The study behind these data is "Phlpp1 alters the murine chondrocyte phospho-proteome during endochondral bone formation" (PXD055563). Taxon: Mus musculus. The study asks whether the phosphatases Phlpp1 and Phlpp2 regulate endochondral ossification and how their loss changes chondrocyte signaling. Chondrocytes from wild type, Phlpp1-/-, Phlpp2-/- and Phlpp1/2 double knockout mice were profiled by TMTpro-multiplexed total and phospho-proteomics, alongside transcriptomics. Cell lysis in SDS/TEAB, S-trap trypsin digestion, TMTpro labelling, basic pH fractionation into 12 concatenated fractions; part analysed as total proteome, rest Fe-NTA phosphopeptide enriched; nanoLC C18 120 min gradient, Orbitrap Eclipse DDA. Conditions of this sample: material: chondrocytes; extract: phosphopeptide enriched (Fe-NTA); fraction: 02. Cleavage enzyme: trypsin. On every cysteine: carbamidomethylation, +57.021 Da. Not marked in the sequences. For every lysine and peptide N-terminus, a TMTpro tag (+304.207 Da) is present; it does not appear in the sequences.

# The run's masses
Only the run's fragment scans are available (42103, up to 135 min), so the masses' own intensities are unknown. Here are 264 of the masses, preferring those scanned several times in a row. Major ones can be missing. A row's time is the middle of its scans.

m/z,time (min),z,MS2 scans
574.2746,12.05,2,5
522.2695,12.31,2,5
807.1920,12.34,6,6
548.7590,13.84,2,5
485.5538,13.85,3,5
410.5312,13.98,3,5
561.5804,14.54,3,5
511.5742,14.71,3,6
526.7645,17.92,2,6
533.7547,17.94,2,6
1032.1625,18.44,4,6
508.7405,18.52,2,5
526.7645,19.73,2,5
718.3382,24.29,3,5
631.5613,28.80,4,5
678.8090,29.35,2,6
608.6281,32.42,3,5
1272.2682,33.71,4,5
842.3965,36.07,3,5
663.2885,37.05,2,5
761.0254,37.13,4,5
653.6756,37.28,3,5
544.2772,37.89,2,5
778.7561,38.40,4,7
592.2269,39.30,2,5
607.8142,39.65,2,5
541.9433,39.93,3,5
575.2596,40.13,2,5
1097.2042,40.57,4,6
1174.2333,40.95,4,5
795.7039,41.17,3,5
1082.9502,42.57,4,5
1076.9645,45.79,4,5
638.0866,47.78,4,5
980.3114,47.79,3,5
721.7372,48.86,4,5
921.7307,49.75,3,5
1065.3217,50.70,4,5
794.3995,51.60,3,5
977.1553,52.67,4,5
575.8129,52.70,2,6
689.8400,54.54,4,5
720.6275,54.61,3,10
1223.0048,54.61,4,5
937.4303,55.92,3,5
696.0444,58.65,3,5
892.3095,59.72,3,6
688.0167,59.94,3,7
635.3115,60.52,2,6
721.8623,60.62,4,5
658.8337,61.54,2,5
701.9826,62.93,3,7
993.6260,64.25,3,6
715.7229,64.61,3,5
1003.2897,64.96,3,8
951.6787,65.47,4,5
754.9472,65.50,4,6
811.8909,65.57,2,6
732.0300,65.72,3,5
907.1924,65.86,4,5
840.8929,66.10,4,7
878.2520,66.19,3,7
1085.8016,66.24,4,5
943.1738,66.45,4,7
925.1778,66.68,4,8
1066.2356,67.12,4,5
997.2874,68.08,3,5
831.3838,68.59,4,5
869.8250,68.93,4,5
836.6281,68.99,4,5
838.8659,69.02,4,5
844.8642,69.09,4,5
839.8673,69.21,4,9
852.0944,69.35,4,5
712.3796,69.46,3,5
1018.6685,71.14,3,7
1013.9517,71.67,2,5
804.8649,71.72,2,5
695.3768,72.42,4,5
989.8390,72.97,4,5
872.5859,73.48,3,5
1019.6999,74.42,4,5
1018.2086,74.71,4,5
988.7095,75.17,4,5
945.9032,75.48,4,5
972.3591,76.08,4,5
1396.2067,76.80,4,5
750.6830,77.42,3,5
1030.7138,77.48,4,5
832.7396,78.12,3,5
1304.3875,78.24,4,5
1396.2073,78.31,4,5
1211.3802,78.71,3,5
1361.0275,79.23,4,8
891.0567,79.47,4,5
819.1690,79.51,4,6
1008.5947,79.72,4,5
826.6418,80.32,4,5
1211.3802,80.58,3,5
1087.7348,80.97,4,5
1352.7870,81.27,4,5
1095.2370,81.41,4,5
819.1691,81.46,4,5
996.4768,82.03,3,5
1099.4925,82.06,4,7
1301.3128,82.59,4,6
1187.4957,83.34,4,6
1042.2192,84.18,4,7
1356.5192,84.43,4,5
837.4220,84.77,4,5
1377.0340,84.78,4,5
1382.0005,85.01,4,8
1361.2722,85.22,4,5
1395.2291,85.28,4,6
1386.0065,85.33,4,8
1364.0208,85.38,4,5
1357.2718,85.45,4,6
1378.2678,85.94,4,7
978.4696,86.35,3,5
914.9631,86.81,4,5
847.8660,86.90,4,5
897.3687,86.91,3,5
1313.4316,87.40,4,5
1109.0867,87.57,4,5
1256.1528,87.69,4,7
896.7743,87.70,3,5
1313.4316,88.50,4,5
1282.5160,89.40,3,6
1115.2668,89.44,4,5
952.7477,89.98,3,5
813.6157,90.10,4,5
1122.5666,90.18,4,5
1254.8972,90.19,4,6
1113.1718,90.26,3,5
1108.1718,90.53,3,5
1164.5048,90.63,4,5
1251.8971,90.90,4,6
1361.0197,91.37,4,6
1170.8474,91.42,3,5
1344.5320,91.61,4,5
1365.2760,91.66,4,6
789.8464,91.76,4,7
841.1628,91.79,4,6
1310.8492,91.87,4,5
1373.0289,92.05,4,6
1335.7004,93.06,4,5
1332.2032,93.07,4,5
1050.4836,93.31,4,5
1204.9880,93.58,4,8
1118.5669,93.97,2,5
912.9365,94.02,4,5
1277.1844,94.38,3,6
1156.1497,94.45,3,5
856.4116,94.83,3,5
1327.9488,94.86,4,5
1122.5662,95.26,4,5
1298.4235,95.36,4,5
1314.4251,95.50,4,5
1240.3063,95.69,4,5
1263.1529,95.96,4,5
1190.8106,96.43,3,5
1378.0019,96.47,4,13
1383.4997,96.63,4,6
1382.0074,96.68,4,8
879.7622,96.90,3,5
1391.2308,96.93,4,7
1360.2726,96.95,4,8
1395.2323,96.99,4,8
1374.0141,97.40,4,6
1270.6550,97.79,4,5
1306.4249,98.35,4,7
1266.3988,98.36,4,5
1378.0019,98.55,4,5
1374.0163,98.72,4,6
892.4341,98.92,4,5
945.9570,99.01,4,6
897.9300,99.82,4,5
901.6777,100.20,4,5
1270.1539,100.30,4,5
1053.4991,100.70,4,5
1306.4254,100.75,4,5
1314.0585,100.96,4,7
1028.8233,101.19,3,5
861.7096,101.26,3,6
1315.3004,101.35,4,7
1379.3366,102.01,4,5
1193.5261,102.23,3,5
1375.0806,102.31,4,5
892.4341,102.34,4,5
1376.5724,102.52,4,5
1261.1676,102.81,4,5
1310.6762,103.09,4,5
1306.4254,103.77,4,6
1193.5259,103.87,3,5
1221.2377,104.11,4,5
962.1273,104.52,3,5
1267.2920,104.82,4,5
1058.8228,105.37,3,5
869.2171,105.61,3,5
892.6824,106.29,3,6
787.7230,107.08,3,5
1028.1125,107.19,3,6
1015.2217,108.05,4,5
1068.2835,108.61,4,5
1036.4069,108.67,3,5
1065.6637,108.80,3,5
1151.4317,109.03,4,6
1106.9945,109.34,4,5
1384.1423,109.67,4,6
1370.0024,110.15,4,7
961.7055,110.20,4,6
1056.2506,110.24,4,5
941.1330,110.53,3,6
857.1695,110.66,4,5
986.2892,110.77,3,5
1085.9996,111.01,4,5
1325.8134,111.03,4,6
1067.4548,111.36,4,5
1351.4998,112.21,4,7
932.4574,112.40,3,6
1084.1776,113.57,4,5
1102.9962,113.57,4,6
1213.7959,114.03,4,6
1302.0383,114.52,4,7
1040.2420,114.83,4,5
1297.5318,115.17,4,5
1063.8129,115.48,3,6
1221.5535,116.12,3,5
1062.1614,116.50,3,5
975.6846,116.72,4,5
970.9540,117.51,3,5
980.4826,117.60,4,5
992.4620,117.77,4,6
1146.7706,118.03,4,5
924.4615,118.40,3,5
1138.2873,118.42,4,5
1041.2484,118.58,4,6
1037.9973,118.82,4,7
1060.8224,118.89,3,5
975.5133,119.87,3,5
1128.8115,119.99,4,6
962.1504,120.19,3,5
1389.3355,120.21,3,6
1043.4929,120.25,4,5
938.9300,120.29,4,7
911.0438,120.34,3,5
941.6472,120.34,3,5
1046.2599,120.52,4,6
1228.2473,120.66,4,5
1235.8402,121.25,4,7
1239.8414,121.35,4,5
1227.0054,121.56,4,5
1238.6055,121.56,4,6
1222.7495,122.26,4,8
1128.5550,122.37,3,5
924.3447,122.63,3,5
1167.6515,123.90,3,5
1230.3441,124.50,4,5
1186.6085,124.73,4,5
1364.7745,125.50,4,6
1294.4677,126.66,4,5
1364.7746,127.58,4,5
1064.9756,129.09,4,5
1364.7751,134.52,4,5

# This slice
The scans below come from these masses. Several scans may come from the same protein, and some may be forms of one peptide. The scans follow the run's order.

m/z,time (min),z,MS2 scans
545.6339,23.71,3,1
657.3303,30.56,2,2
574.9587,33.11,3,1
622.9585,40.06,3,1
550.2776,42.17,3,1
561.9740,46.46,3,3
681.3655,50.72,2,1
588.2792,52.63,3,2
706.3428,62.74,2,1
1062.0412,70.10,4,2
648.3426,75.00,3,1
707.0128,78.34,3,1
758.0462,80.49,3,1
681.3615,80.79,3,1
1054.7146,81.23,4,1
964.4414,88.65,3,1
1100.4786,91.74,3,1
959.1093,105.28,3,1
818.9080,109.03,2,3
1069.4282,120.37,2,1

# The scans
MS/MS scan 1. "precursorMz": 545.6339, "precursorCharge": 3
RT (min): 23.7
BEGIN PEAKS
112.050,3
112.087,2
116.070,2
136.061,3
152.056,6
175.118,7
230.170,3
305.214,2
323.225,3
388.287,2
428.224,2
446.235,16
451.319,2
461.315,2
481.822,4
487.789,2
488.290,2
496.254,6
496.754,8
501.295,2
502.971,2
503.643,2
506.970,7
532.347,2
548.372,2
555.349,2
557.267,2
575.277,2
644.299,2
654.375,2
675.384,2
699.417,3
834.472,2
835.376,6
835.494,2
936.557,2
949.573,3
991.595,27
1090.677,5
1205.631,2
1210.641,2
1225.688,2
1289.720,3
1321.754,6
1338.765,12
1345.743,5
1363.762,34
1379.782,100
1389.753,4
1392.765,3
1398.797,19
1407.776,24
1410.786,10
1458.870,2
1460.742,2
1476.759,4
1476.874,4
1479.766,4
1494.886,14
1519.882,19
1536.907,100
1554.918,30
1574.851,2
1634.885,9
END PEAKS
Ions assigned: {"imm. R-NH3": 112.087, "y(1)": 175.118, "whole tag": 305.214, "y(4)-H2O": 428.224, "y(4)": 446.235, "b(1)": 461.315, "b(3)-H3PO4++": 481.822, "y(5)-H2O": 557.267, "y(5)": 575.277, "y(6)-H3PO4": 644.299, "precursor": 1634.885}
Rank 1: RKS[Phospho]EPSSR
Match probability: 0.90
Source protein: Pleckstrin homology domain containing, family G (with RhoGef domain) member 1 (Plekhg1, A0A5F8MPP0)

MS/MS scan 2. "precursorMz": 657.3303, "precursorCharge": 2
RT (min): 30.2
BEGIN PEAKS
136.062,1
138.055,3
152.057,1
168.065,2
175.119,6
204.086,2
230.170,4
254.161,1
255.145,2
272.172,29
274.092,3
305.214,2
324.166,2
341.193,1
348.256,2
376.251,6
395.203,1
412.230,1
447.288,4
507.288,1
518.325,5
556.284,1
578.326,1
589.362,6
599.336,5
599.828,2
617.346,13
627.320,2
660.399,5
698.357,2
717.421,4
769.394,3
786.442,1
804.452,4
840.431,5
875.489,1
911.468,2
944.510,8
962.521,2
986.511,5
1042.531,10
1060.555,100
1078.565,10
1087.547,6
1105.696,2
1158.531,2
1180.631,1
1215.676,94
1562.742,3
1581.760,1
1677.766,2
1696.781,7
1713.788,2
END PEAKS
Ions assigned: {"y(1)": 175.119, "y(2)-H2O": 254.161, "y(2)-NH3": 255.145, "y(2)": 272.172, "whole tag": 305.214, "y(3)-H3PO4": 341.193, "a(1)": 348.256, "b(1)": 376.251, "y(4)-H3PO4": 412.230, "b(2)": 447.288, "b(3)": 518.325, "y(6)-H3PO4": 556.284, "b(4)": 589.362, "y(7)-H3PO4": 627.320, "b(5)": 660.399, "y(8)-H3PO4": 698.357, "b(6)": 717.421, "y(9)-H3PO4": 769.394, "b(7)-H2O": 786.442, "b(7)": 804.452, "y(10)-H3PO4": 840.431, "b(8)": 875.489, "b(9)-H3PO4": 944.510}
Rank 1: AAAAAGSAS[Phospho]PR
Match probability: 0.99
Source protein: ATPase WRNIP1 (Wrnip1, Q91XU0)

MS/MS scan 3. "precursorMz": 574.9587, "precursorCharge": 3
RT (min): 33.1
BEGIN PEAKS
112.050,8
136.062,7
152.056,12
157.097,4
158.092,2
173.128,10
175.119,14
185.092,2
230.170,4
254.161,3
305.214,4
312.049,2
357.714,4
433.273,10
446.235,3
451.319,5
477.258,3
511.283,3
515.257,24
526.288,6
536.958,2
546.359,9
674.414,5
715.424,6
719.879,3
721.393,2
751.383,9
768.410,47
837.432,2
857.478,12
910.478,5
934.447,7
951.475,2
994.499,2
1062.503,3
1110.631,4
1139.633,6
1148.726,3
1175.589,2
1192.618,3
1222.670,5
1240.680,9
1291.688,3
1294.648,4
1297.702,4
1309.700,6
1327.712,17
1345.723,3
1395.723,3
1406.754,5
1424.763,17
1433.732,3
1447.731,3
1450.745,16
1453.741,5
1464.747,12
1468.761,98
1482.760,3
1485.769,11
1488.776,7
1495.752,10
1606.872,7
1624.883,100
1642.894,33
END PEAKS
Ions assigned: {"y(1)-NH3": 158.092, "y(1)": 175.119, "whole tag": 305.214, "b(1)": 433.273, "y(5)": 515.257, "b(2)": 546.359, "b(3)": 674.414, "y(7)-NH3": 751.383, "y(7)": 768.410, "y(8)-H3PO4": 837.432, "b(5)-H3PO4": 857.478, "y(9)-H3PO4": 951.475, "b(7)-H3PO4": 1110.631, "y(11)-H3PO4": 1192.618}
Rank 1: QLQNS[Phospho]PRPGGER
Match probability: 0.99
Source protein: Pleckstrin homology domain containing, family G (with RhoGef domain) member 1 (Plekhg1, A0A5F8MPP0)

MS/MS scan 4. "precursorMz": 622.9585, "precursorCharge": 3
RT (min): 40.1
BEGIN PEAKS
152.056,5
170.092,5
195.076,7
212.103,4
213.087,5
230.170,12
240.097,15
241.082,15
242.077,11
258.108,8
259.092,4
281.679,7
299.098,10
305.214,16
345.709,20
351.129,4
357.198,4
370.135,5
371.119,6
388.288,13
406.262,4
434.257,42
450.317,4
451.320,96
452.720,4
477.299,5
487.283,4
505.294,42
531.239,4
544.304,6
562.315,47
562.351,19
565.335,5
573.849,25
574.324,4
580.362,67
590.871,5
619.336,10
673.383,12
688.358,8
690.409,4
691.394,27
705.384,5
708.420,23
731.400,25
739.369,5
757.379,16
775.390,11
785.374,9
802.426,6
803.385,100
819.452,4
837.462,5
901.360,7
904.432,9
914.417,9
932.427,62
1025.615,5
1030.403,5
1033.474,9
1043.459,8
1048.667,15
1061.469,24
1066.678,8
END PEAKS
Ions assigned: {"int EQ-H2O": 240.097, "int EE-H2O": 241.082, "int EQ": 258.108, "int EE": 259.092, "y(2)-H2O++": 281.679, "whole tag": 305.214, "y(3)-H2O++": 345.709, "a(1)": 406.262, "b(1)": 434.257, "y(1)": 451.320, "a(2)": 477.299, "b(2)-H2O": 487.283, "b(2)": 505.294, "b(3)-H2O": 544.304, "b(3)": 562.315, "y(2)-H2O": 562.351, "y(2)": 580.362, "b(4)": 619.336, "b(5)-H3PO4": 688.358, "y(3)-H2O": 690.409, "y(3)-NH3": 691.394, "y(3)": 708.420, "b(6)-H3PO4": 803.385, "y(4)-H2O": 819.452, "y(4)": 837.462, "b(6)": 901.360, "b(7)-H3PO4": 932.427, "b(7)": 1030.403, "b(8)-H3PO4": 1061.469}
Rank 1: EAGGS[Phospho]DEEQEK
Match probability: 0.99
Source protein: RNA polymerase II-associated factor 1 homolog (Paf1, Q8K2T8)

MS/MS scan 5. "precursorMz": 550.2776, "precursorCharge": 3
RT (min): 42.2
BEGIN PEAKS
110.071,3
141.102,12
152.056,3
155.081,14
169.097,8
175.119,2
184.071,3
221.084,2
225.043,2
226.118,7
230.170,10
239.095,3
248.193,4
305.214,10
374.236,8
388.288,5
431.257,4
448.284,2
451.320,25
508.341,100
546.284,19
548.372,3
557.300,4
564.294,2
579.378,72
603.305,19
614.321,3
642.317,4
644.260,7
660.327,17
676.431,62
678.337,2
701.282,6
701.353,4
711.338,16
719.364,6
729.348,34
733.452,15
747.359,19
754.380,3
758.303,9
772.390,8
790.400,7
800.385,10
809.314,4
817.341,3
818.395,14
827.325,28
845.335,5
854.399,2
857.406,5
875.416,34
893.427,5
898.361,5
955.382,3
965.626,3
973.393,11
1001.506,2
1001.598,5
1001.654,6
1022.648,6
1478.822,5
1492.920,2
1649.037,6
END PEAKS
Ions assigned: {"int PA-CO": 141.102, "int GP": 155.081, "int PA": 169.097, "int AGP": 226.118, "whole tag": 305.214, "b(2)-H3PO4": 431.257, "y(1)": 451.320, "y(2)": 508.341, "b(3)-H3PO4": 546.284, "y(3)": 579.378, "b(4)-H3PO4": 603.305, "b(3)": 644.260, "b(5)-H3PO4": 660.327, "y(4)": 676.431, "b(4)": 701.282, "y(5)": 733.452, "b(6)-H3PO4": 747.359, "b(5)": 758.303, "a(6)": 817.341, "b(7)-H3PO4": 818.395, "b(6)-H2O": 827.325, "b(6)": 845.335, "b(8)-H3PO4": 875.416, "b(7)-H2O": 898.361, "b(8)-H2O": 955.382, "b(8)": 973.393}
Rank 1: S[Phospho]GDGGSAGPAGK
Match probability: 0.99
Source protein: Protein CDV3 (Cdv3, Q4VAA2)

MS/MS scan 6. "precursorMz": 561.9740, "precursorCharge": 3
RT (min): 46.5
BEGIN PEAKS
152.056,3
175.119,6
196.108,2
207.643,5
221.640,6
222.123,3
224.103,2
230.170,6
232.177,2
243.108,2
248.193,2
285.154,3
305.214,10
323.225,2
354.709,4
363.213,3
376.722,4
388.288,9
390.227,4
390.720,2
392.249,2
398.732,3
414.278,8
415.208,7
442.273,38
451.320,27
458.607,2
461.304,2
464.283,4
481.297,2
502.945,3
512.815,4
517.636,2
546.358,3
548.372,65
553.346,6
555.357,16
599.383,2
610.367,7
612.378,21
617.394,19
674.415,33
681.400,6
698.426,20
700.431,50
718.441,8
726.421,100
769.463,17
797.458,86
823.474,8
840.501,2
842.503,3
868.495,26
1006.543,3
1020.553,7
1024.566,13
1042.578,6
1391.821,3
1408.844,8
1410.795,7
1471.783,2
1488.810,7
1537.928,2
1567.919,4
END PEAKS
Ions assigned: {"b(1)++": 221.640, "int GNA": 243.108, "int LGN": 285.154, "whole tag": 305.214, "b(4)-H2O++": 354.709, "b(5)-H2O++": 390.227, "b(5)-NH3++": 390.720, "a(1)": 414.278, "b(1)": 442.273, "y(1)": 451.320, "y(2)": 548.372, "b(2)": 555.357, "b(3)": 612.378, "y(3)-H3PO4": 617.394, "a(4)": 698.426, "y(4)-H3PO4": 718.441, "b(4)": 726.421, "a(5)": 769.463, "b(5)": 797.458, "a(6)": 840.501, "b(6)": 868.495}
Rank 1: HLGNAATS[Phospho]PK
Match probability: 0.98
Source protein: Zinc finger CCCH domain-containing protein 8 (Zc3h8, Q9JJ48)

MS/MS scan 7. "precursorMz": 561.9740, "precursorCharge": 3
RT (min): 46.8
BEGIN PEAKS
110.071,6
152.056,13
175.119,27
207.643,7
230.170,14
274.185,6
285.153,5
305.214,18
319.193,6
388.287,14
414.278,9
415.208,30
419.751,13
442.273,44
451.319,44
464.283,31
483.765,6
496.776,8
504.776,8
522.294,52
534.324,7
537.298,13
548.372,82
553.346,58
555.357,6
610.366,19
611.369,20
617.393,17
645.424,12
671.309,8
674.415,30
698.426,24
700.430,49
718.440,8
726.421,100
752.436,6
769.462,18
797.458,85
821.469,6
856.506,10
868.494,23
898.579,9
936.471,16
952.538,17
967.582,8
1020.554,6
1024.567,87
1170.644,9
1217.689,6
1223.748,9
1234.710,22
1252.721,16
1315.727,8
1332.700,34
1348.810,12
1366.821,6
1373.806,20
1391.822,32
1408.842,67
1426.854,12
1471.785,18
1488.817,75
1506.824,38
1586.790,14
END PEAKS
The same precursor as scan 6 and at about the same time. Recurring here: that scan's b(1), b(2), b(4), b(5), b(6), y(1) and y(2).
Ions assigned: {"imm. H": 110.071, "int LGN": 285.153, "whole tag": 305.214, "a(1)": 414.278, "b(1)": 442.273, "y(1)": 451.319, "y(2)": 548.372, "b(2)": 555.357, "y(3)-H3PO4": 617.393, "a(4)": 698.426, "y(4)-H3PO4": 718.440, "b(4)": 726.421, "a(5)": 769.462, "b(5)": 797.458, "b(6)": 868.494}
Rank 1: HLGNAATS[Phospho]PK
Match probability: 0.95
Source protein: Zinc finger CCCH domain-containing protein 8 (Zc3h8, Q9JJ48)

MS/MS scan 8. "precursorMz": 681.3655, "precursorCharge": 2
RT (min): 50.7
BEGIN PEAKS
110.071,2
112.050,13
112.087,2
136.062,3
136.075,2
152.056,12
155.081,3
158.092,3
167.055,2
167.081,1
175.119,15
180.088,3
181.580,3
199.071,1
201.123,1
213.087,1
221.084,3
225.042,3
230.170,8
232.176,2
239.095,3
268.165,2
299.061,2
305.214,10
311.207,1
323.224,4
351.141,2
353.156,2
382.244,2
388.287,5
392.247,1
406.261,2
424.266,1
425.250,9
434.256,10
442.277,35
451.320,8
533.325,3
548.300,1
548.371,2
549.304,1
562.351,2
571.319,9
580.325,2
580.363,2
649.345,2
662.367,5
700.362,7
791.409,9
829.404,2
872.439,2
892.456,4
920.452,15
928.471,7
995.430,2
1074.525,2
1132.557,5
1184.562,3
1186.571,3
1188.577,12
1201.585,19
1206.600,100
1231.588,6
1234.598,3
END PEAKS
Ions assigned: {"imm. R-NH3": 112.087, "y(1)-NH3": 158.092, "y(1)": 175.119, "int PGL": 268.165, "whole tag": 305.214, "a(1)": 406.261, "y(4)-H2O": 424.266, "y(4)-NH3": 425.250, "b(1)": 434.256, "y(4)": 442.277, "b(2)": 533.325, "y(5)": 571.319, "b(3)": 662.367, "y(6)": 700.362, "b(4)": 791.409, "y(7)": 829.404, "a(5)": 892.456, "b(5)": 920.452, "y(8)": 928.471, "b(7)": 1074.525}
Rank 1: EVEEEPGLR
Match probability: 0.99
Source protein: Hypoxia up-regulated protein 1 (Hyou1, Q9JKR6)

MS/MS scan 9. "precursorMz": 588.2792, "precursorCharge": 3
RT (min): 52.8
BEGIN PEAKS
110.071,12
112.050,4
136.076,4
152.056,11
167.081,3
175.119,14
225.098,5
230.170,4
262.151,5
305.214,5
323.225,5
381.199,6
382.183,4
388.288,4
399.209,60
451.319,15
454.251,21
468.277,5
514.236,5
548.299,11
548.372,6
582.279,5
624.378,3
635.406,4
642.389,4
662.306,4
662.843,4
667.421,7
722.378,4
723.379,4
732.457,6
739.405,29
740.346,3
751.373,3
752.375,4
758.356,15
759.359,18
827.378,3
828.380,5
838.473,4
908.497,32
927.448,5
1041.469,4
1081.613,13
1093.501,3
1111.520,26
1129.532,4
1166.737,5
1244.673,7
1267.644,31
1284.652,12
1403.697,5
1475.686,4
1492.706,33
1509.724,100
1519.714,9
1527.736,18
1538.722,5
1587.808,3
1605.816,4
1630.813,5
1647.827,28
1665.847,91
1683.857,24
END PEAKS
Ions assigned: {"imm. H": 110.071, "imm. Y": 136.076, "y(1)": 175.119, "y(2)": 262.151, "whole tag": 305.214, "y(3)-H2O": 381.199, "y(3)-NH3": 382.183, "y(3)": 399.209, "b(5)-H3PO4++": 454.251, "b(1)": 468.277, "y(4)": 514.236, "precursor-H2O+++": 582.279, "b(2)": 624.378, "b(3)-NH3": 722.378, "b(3)": 739.405, "y(6)-H2O": 740.346, "y(6)": 758.356, "y(7)-H3PO4": 827.378, "b(4)": 838.473, "y(9)-H3PO4": 1041.469, "b(9)-H3PO4": 1403.697}
Rank 1: YRDVS[Phospho]PFDHSR
Match probability: 0.99
Source protein: Tyrosine-protein phosphatase non-receptor type 1 (Ptpn1, P35821)

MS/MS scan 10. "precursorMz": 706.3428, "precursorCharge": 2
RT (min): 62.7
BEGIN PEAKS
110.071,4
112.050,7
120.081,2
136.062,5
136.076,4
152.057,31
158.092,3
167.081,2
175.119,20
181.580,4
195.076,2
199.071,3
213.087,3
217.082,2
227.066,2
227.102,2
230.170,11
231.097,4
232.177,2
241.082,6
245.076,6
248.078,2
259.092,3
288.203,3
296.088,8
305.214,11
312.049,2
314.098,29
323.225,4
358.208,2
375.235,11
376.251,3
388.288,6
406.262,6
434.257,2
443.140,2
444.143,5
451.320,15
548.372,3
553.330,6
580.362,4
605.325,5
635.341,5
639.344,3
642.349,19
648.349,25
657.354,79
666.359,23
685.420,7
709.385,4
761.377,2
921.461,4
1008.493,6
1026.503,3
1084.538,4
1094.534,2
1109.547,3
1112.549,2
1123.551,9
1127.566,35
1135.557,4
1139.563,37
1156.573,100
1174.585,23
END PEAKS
Ions assigned: {"imm. F": 120.081, "y(1)-NH3": 158.092, "y(1)": 175.119, "y(2)": 288.203, "whole tag": 305.214, "y(3)-NH3": 358.208, "y(3)": 375.235, "b(1)": 406.262, "b(2)": 553.330, "y(5)": 605.325, "precursor-H3PO4++": 657.354, "b(4)-H3PO4": 709.385, "y(7)-H3PO4": 761.377, "b(7)-H3PO4": 1026.503}
Rank 1: TFSS[Phospho]TESLR
Match probability: 0.55
Not ruled out: TFS[Phospho]STESLR (0.45)
The site of the modification is ambiguous.
Source protein: Golgin subfamily A member 2 (Golga2, Q921M4)

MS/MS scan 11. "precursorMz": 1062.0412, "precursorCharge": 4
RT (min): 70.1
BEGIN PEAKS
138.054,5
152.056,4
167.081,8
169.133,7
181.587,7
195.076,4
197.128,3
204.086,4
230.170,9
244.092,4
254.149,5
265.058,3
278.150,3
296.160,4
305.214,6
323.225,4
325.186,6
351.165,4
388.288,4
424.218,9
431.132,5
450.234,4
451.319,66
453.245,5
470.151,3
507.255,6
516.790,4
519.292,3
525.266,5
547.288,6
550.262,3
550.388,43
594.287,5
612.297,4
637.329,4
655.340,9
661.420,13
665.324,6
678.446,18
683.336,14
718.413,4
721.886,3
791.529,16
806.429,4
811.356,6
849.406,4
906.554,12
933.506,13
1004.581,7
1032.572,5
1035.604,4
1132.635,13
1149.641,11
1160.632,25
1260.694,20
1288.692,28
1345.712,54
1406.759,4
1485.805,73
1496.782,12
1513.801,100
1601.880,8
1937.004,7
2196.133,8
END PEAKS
Ions assigned: {"int PV-CO": 169.133, "int PV": 197.128, "int NE": 244.092, "int PVG": 254.149, "int PS[Phospho]": 265.058, "int PPT-H2O": 278.150, "int PPT": 296.160, "whole tag": 305.214, "int PVGA": 325.186, "int PPTQ": 424.218, "y(1)": 451.319, "int PVGAQ": 453.245, "b(6)++": 516.790, "int PPTQT": 525.266, "y(2)": 550.388, "int PPTQTS": 612.297, "y(3)-NH3": 661.420, "y(3)": 678.446, "b(3)": 718.413, "b(10)++": 721.886, "y(4)": 791.529, "y(5)": 906.554, "b(5)": 933.506, "a(6)": 1004.581, "b(6)": 1032.572, "y(6)": 1035.604, "a(7)": 1132.635, "y(7)": 1149.641, "b(7)": 1160.632, "a(8)": 1260.694, "b(8)": 1288.692, "b(9)": 1345.712, "a(11)": 1485.805, "b(11)-NH3": 1496.782, "b(11)": 1513.801, "y(12)": 1601.880, "b(15)": 1937.004, "b(18)": 2196.133}
Rank 1: RQESQVQQGPAPPTQTSAPS[Phospho]PSPVGAQNEDLQVK
Match probability: 0.50
Not ruled out: RQESQVQQGPAPPTQTSAPSPS[Phospho]PVGAQNEDLQVK (0.45)
The site of the modification is ambiguous.
Source protein: mRNA export factor GLE1 (Gle1, Q8R322)

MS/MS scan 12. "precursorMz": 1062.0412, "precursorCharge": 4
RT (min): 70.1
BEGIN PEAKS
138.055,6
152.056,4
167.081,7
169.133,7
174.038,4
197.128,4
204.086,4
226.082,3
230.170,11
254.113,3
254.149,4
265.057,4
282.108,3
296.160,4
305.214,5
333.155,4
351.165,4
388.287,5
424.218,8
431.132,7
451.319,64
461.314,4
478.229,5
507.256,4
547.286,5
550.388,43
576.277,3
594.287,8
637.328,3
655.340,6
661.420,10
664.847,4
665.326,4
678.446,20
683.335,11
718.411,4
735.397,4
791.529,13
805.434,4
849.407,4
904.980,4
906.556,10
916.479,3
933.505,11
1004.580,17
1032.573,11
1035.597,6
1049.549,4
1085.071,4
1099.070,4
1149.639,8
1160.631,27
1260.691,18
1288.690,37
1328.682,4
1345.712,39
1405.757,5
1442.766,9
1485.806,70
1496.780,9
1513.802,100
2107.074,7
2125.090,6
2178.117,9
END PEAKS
Ions assigned: {"int PV-CO": 169.133, "int PV": 197.128, "int PVG": 254.149, "int PS[Phospho]": 265.057, "int PPT": 296.160, "whole tag": 305.214, "int PPTQ": 424.218, "y(1)": 451.319, "b(1)": 461.314, "y(2)": 550.388, "y(3)-NH3": 661.420, "b(9)-NH3++": 664.847, "y(3)": 678.446, "b(3)": 718.411, "y(4)": 791.529, "b(14)++": 904.980, "y(5)": 906.556, "b(5)-NH3": 916.479, "b(5)": 933.505, "a(6)": 1004.580, "b(6)": 1032.573, "y(6)": 1035.597, "y(7)": 1149.639, "b(7)": 1160.631, "a(8)": 1260.691, "b(8)": 1288.690, "b(9)-NH3": 1328.682, "b(9)": 1345.712, "y(10)": 1405.757, "b(10)": 1442.766, "a(11)": 1485.806, "b(11)-NH3": 1496.780, "b(11)": 1513.802, "b(17)-H2O": 2107.074, "b(17)": 2125.090, "b(18)-H2O": 2178.117}
Rank 1: RQESQVQQGPAPPTQTSAPSPS[Phospho]PVGAQNEDLQVK
Match probability: 0.45
Not ruled out: RQESQVQQGPAPPTQTSAPS[Phospho]PSPVGAQNEDLQVK (0.45); RQESQVQQGPAPPTQTS[Phospho]APSPSPVGAQNEDLQVK (0.05)
The site of the modification is ambiguous.
Source protein: mRNA export factor GLE1 (Gle1, Q8R322)

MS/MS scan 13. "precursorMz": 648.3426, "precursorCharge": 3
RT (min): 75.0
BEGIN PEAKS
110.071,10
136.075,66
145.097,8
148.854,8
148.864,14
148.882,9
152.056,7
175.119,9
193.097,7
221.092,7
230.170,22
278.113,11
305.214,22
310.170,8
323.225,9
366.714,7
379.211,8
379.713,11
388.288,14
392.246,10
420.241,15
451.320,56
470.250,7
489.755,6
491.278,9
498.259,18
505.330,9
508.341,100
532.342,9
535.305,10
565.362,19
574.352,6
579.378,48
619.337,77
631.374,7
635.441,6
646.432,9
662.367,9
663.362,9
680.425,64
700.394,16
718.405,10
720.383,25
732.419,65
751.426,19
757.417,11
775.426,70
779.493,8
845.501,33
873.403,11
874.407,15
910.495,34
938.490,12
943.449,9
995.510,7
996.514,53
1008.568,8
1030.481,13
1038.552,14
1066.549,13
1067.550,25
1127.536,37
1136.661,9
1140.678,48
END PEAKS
Ions assigned: {"imm. Y": 136.075, "int GYG": 278.113, "whole tag": 305.214, "b(1)": 392.246, "y(1)": 451.320, "b(2)": 505.330, "y(2)": 508.341, "b(3)-H3PO4": 574.352, "y(3)": 579.378, "b(4)-H3PO4": 631.374, "y(4)": 680.425, "b(5)-H3PO4": 718.405, "b(6)-H3PO4": 775.426, "y(5)": 779.493, "b(6)": 873.403, "b(7)-H3PO4": 938.490, "b(8)-H3PO4": 995.510, "b(9)-H3PO4": 1066.549}
Rank 1: SLS[Phospho]GSGYGAVTAGK
Match probability: 0.75
Not ruled out: SLSGS[Phospho]GYGAVTAGK (0.25)
The site of the modification is ambiguous.
Source protein: Smoothelin-like protein 2 (Smtnl2, Q8CI12)

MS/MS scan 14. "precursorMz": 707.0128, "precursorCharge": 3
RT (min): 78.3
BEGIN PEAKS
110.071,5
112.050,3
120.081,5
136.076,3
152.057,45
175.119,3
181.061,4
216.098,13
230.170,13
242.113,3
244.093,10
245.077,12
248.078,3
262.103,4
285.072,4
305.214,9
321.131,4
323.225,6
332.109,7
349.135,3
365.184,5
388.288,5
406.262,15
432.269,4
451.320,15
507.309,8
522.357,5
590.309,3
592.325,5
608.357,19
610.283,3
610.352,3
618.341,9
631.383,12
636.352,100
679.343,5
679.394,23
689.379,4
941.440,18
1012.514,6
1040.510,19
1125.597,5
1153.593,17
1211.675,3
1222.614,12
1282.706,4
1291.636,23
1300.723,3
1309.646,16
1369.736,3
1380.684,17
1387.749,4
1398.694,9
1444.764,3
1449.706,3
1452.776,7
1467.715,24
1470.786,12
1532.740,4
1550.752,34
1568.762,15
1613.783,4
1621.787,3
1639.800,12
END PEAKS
Ions assigned: {"y(2)-H2O": 244.093, "y(2)-NH3": 245.077, "y(2)": 262.103, "whole tag": 305.214, "y(3)-NH3": 332.109, "y(3)": 349.135, "b(3)++": 365.184, "b(1)": 406.262, "b(3)-H3PO4": 631.383, "b(5)": 941.440, "a(6)": 1012.514, "b(6)": 1040.510, "a(7)": 1125.597, "b(7)": 1153.593, "b(8)-H2O": 1222.614, "b(10)-H3PO4": 1300.723, "b(9)-H2O": 1309.646, "b(10)-H2O": 1380.684, "b(11)-H3PO4": 1387.749, "b(10)": 1398.694, "b(11)-H2O": 1467.715, "b(12)-H2O": 1568.762, "b(13)-H2O": 1639.800}
Rank 1: TRS[Phospho]PDVISSASTALSQD
Match probability: 0.99
Source protein: Enhancer of mRNA-decapping protein 4 (Edc4, Q3UJB9)

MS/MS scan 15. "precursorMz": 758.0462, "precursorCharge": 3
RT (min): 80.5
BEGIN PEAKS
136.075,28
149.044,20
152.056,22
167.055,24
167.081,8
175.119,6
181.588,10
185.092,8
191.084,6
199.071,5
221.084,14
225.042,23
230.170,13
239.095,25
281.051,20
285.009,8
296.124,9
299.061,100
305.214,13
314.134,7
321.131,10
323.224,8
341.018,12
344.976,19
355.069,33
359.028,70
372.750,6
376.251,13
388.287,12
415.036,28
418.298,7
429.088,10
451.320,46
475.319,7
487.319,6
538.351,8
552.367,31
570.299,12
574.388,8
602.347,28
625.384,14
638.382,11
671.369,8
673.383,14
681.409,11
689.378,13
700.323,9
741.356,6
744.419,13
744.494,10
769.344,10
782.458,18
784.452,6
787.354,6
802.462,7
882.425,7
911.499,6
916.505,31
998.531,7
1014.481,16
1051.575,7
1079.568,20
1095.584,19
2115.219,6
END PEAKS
Ions assigned: {"imm. Y": 136.075, "int PSE-H2O": 296.124, "whole tag": 305.214, "int PSE": 314.134, "y(1)": 451.320, "b(2)-H3PO4": 487.319, "y(2)": 552.367, "b(3)-H3PO4": 602.347, "y(3)": 681.409, "b(4)-H3PO4": 689.378, "b(3)": 700.323, "b(4)-H2O": 769.344, "y(4)": 782.458, "b(4)": 787.354, "b(5)-H3PO4": 802.462, "b(5)-H2O": 882.425, "y(5)": 911.499, "b(6)-H3PO4": 916.505, "y(6)": 998.531, "b(6)": 1014.481, "b(7)-H3PO4": 1079.568, "y(7)": 1095.584}
Rank 1: S[Phospho]LDSINYPSETETK
Match probability: 0.98
Source protein: Pleckstrin homology domain containing, family G (with RhoGef domain) member 1 (Plekhg1, A0A5F8MPP0)

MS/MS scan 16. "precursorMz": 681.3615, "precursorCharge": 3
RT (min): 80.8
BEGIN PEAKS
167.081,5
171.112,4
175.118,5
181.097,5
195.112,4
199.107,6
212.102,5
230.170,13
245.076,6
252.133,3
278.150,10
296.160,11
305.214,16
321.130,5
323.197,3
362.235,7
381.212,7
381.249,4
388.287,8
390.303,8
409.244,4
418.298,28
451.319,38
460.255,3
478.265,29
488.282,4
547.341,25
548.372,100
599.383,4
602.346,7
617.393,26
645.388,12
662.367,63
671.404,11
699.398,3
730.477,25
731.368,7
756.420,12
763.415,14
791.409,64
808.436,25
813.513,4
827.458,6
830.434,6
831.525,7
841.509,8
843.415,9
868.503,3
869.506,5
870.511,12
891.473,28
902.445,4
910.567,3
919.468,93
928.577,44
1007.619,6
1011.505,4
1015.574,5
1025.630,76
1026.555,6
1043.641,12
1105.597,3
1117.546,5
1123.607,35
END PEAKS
Ions assigned: {"int PT-CO": 171.112, "int PT-H2O": 181.097, "int PP": 195.112, "int PT": 199.107, "int ED": 245.076, "int PPT-H2O": 278.150, "int PPT": 296.160, "whole tag": 305.214, "a(1)": 390.303, "int PPTL": 409.244, "b(1)": 418.298, "y(1)": 451.319, "b(2)": 547.341, "y(2)": 548.372, "y(3)-H3PO4": 617.393, "b(3)": 662.367, "y(4)-H3PO4": 730.477, "a(4)": 763.415, "b(4)": 791.409, "y(5)-H3PO4": 831.525, "a(5)": 891.473, "b(5)-NH3": 902.445, "b(5)": 919.468, "y(6)-H3PO4": 928.577, "y(7)-H3PO4": 1025.630, "y(6)": 1026.555, "y(7)-H2O": 1105.597, "y(7)": 1123.607}
Rank 1: LEDEQPPTLS[Phospho]PK
Match probability: 0.99
Source protein: Calcium-activated potassium channel subunit alpha-1 (Kcnma1, Q08460)

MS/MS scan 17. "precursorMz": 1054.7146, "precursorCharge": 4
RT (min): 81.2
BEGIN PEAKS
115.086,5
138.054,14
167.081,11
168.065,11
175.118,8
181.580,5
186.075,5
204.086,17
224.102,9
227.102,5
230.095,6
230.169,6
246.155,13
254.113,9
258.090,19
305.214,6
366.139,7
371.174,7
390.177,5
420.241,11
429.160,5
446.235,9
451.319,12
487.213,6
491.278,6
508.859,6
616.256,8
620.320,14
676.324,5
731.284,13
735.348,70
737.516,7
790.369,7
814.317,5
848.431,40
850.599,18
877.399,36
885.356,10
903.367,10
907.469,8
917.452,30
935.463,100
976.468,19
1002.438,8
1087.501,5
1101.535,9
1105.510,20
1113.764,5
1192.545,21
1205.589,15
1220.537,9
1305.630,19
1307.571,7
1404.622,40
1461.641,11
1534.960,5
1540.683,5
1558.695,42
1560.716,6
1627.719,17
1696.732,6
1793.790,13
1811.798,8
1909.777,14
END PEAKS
Ions assigned: {"y(1)": 175.118, "int PC-CO": 230.095, "y(2)": 246.155, "int PC": 258.090, "whole tag": 305.214, "int PCL": 371.174, "b(1)": 420.241, "int PSDE": 429.160, "y(4)": 446.235, "int PSSSQ": 487.213, "b(2)": 491.278, "int PSSSQE": 616.256, "b(3)": 620.320, "y(6)": 676.324, "b(4)": 735.348, "y(7)": 790.369, "b(5)": 848.431, "y(8)": 877.399, "a(6)": 907.469, "b(6)-H2O": 917.452, "b(6)": 935.463, "y(9)": 976.468, "y(10)-H2O": 1087.501, "y(10)": 1105.510, "b(8)": 1192.545, "y(11)": 1220.537, "b(9)": 1305.630, "y(12)": 1307.571, "y(13)": 1404.622, "y(14)": 1461.641, "y(15)-H2O": 1540.683, "y(15)": 1558.695, "y(16)-H3PO4": 1627.719, "y(18)-H3PO4": 1811.798, "y(18)": 1909.777}
Rank 1: DAEDLSPCLPSSSQEDTAVPSS[Phospho]PGPSDEVSNTEAEAR
Match probability: 0.90
Not ruled out: DAEDLSPCLPSSSQEDTAVPS[Phospho]SPGPSDEVSNTEAEAR (0.05)
The site of the modification is ambiguous.
Source protein: Gamma-tubulin complex component 6 (Tubgcp6, G5E8P0)

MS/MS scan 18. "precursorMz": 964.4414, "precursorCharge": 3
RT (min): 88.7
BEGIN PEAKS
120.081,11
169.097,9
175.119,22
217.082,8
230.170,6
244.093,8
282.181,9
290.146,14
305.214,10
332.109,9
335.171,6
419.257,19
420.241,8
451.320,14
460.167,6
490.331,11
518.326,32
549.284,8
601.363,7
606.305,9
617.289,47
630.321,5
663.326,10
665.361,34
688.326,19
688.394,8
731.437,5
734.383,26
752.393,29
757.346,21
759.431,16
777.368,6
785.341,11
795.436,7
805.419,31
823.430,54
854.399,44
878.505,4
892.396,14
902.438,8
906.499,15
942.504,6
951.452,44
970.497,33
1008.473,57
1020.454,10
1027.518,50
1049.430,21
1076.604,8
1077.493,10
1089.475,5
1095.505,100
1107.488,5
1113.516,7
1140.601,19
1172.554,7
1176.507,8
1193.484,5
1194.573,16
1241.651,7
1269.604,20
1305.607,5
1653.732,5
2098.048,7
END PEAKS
Ions assigned: {"imm. F": 120.081, "int AP": 169.097, "y(1)": 175.119, "int TD": 217.082, "int DQ": 244.093, "y(2)": 290.146, "whole tag": 305.214, "int TDD": 332.109, "b(1)": 419.257, "int TDDQ": 460.167, "a(2)": 490.331, "b(2)": 518.326, "b(3)-CH4SO": 601.363, "y(5)": 617.289, "b(3)": 665.361, "y(6)": 688.326, "b(4)-CH4SO": 688.394, "b(4)-H2O": 734.383, "b(4)": 752.393, "y(7)-H3PO4": 757.346, "b(5)-CH4SO": 759.431, "a(5)": 795.436, "b(5)-H2O": 805.419, "b(5)": 823.430, "y(8)-H3PO4": 854.399, "b(6)-CH4SO": 906.499, "a(6)": 942.504, "y(9)-H3PO4": 951.452, "b(6)": 970.497, "y(10)-H3PO4": 1008.473, "b(7)": 1027.518, "y(9)": 1049.430, "b(8)-CH4SO": 1076.604, "y(11)-H3PO4": 1095.505, "b(8)": 1140.601, "y(11)": 1193.484, "y(12)-H3PO4": 1194.573, "b(9)": 1241.651, "y(16)-H3PO4": 1653.732}
Rank 1: NVM[Oxidation]SAFGLTDDQVSGPPS[Phospho]APTEDR
Match probability: 0.99
Source protein: TFG protein (Tfg, Q9Z1A1)

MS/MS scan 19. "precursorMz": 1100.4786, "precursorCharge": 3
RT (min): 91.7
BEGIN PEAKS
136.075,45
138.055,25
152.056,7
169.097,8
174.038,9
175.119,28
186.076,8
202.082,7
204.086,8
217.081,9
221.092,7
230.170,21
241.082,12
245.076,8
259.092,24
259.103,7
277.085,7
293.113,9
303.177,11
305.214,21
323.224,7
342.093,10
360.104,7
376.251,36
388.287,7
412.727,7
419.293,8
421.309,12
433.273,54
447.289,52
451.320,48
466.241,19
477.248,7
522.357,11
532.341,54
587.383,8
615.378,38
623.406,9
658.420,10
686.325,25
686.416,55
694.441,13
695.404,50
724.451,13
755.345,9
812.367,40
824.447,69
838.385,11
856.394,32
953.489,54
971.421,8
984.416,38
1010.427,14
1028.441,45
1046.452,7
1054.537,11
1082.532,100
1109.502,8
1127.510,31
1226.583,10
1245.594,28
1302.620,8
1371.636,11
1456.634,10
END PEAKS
Ions assigned: {"imm. Y": 136.075, "y(1)": 175.119, "int SN": 202.082, "int DT": 217.081, "int YG": 221.092, "int EE-H2O": 241.082, "int ED": 245.076, "int EE": 259.092, "int GSN": 259.103, "int YE": 293.113, "y(2)": 303.177, "whole tag": 305.214, "int EDD-H2O": 342.093, "int EDD": 360.104, "b(1)": 433.273, "y(3)": 466.241, "b(2)": 532.341, "y(5)": 686.325, "b(3)": 695.404, "y(6)-H3PO4": 755.345, "b(4)": 824.447, "y(7)-H3PO4": 856.394, "b(5)": 953.489, "y(8)-H3PO4": 971.421, "y(9)-H3PO4": 1028.441, "a(6)": 1054.537, "b(6)": 1082.532, "y(10)-H3PO4": 1127.510, "y(11)-H3PO4": 1226.583, "b(7)": 1245.594, "b(8)": 1302.620, "b(9)-H2O": 1371.636, "y(13)-H3PO4": 1456.634}
Rank 1: QVYEEEYGSNLEDDVVGDTS[Phospho]GYYQR
Match probability: 0.90
Not ruled out: QVYEEEYGSNLEDDVVGDT[Phospho]SGYYQR (0.10)
The site of the modification is ambiguous.
Source protein: Annexin A5 (Anxa5, P48036)

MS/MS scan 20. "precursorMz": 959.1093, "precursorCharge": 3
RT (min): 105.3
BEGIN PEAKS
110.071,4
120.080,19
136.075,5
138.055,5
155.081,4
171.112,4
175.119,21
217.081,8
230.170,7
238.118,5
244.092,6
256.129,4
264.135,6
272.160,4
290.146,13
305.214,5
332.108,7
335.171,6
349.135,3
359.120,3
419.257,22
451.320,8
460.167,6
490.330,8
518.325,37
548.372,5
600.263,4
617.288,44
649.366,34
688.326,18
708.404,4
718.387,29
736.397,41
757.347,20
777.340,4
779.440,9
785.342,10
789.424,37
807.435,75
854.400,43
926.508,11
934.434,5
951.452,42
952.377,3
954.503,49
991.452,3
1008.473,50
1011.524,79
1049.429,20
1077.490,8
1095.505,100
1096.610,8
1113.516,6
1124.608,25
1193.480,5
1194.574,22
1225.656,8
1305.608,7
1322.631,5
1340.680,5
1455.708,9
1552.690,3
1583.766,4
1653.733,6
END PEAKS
Relative to scan 18, the neutral mass is about 16.00 Da lighter. The peaks in common include that scan's b(1), b(2), y(1), y(2), y(5), y(6), y(9) and y(11). Moved by the same mass: that scan's b(3) to 649.366, b(4) to 736.397, b(5) to 807.435, b(6) to 954.503, b(7) to 1011.524.
Ions assigned: {"imm. F": 120.080, "int GP": 155.081, "int GL": 171.112, "y(1)": 175.119, "int TD": 217.081, "int DQ": 244.092, "int GLT": 272.160, "y(2)": 290.146, "whole tag": 305.214, "int TDD": 332.108, "int DDQ": 359.120, "b(1)": 419.257, "int TDDQ": 460.167, "a(2)": 490.330, "b(2)": 518.325, "y(5)-NH3": 600.263, "y(5)": 617.288, "b(3)": 649.366, "y(6)": 688.326, "a(4)": 708.404, "b(4)-H2O": 718.387, "b(4)": 736.397, "y(7)-H3PO4": 757.347, "a(5)": 779.440, "b(5)-H2O": 789.424, "b(5)": 807.435, "y(8)-H3PO4": 854.400, "a(6)": 926.508, "y(9)-H3PO4": 951.452, "y(8)": 952.377, "b(6)": 954.503, "y(10)-H3PO4": 1008.473, "b(7)": 1011.524, "y(9)": 1049.429, "y(11)-H3PO4": 1095.505, "a(8)": 1096.610, "b(8)": 1124.608, "y(11)": 1193.480, "y(12)-H3PO4": 1194.574, "b(9)": 1225.656, "y(13)-H3PO4": 1322.631, "b(10)": 1340.680, "b(11)": 1455.708, "y(15)-H3PO4": 1552.690, "b(12)": 1583.766, "y(16)-H3PO4": 1653.733}
Rank 1: NVMSAFGLTDDQVSGPPS[Phospho]APTEDR
Match probability: 0.99
Source protein: TFG protein (Tfg, Q9Z1A1)

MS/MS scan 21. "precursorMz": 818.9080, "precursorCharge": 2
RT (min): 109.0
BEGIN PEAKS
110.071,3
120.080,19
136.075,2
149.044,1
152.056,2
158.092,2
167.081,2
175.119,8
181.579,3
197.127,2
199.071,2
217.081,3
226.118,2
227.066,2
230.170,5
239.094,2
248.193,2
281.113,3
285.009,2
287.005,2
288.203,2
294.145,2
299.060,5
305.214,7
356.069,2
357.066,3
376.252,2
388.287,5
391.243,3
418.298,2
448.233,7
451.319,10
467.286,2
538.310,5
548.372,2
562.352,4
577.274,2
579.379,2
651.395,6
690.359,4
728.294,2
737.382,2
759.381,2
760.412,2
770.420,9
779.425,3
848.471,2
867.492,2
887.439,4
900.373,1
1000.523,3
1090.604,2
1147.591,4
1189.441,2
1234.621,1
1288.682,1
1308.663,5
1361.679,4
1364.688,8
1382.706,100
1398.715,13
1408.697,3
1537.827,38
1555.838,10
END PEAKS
Ions assigned: {"imm. F": 120.080, "y(1)-NH3": 158.092, "y(1)": 175.119, "y(2)": 288.203, "whole tag": 305.214, "y(3)": 448.233, "y(4)": 577.274, "y(5)": 690.359, "y(6)-H3PO4": 759.381, "y(7)-H3PO4": 887.439, "y(8)-H3PO4": 1000.523, "y(9)-H3PO4": 1147.591}
Rank 1: SFLQS[Phospho]LECLR
Match probability: 0.99
Source protein: Uncharacterized protein C11orf96 homolog (Ag2, Q3UPL5)

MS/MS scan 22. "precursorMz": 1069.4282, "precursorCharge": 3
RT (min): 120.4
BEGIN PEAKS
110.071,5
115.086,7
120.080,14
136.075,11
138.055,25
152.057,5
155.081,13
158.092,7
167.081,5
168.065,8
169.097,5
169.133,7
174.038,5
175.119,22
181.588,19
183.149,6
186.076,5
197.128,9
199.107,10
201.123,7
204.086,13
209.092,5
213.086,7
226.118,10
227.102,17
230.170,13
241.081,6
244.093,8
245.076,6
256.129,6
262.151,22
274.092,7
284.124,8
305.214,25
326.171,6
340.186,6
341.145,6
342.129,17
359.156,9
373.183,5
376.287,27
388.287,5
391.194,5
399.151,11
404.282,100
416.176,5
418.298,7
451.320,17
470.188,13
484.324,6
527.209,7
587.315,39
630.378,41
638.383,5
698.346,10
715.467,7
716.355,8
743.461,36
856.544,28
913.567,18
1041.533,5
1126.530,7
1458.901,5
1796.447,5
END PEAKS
Ions assigned: no ion series assigned
Rank 1: none found

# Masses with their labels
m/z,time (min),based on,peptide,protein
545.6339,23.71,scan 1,RKS[Phospho]EPSSR,Plekhg1
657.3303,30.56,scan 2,AAAAAGSAS[Phospho]PR,Wrnip1
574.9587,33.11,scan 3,QLQNS[Phospho]PRPGGER,Plekhg1
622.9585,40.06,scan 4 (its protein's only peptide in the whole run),EAGGS[Phospho]DEEQEK,Paf1 (rests on one peptide)
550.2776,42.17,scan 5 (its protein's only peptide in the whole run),S[Phospho]GDGGSAGPAGK,Cdv3 (rests on one peptide)
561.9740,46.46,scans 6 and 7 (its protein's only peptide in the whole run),HLGNAATS[Phospho]PK,Zc3h8 (rests on one peptide)
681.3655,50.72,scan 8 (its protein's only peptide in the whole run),EVEEEPGLR,Hyou1 (rests on one peptide)
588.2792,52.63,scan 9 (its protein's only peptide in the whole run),YRDVS[Phospho]PFDHSR,Ptpn1 (rests on one peptide)
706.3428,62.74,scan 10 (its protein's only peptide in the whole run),TFSS[Phospho]TESLR (site uncertain),Golga2 (rests on one peptide)
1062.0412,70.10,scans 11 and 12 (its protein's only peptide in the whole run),RQESQVQQGPAPPTQTSAPS[Phospho]PSPVGAQNEDLQVK (site uncertain),Gle1 (rests on one peptide)
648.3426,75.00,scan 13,SLS[Phospho]GSGYGAVTAGK (site uncertain),Smtnl2
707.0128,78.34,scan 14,TRS[Phospho]PDVISSASTALSQD,Edc4
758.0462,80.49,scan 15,S[Phospho]LDSINYPSETETK,Plekhg1
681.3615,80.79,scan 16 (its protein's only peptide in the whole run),LEDEQPPTLS[Phospho]PK,Kcnma1 (rests on one peptide)
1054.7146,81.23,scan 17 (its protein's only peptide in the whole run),DAEDLSPCLPSSSQEDTAVPSS[Phospho]PGPSDEVSNTEAEAR (site uncertain),Tubgcp6 (rests on one peptide)
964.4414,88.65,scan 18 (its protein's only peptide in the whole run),NVM[Oxidation]SAFGLTDDQVSGPPS[Phospho]APTEDR,Tfg (rests on one peptide)
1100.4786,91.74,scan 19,QVYEEEYGSNLEDDVVGDTS[Phospho]GYYQR (site uncertain),Anxa5
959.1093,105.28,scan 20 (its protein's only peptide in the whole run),NVMSAFGLTDDQVSGPPS[Phospho]APTEDR,Tfg (rests on one peptide)
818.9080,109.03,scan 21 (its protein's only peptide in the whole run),SFLQS[Phospho]LECLR,Ag2 (rests on one peptide)
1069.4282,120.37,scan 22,unknown,-

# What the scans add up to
- Scans 1, 3 and 15: 3 peptides of Pleckstrin homology domain containing, family G (with RhoGef domain) member 1 (Plekhg1, A0A5F8MPP0). These scans cover residues 539-546, 715-726 and 1278-1291 of its 1465 residues.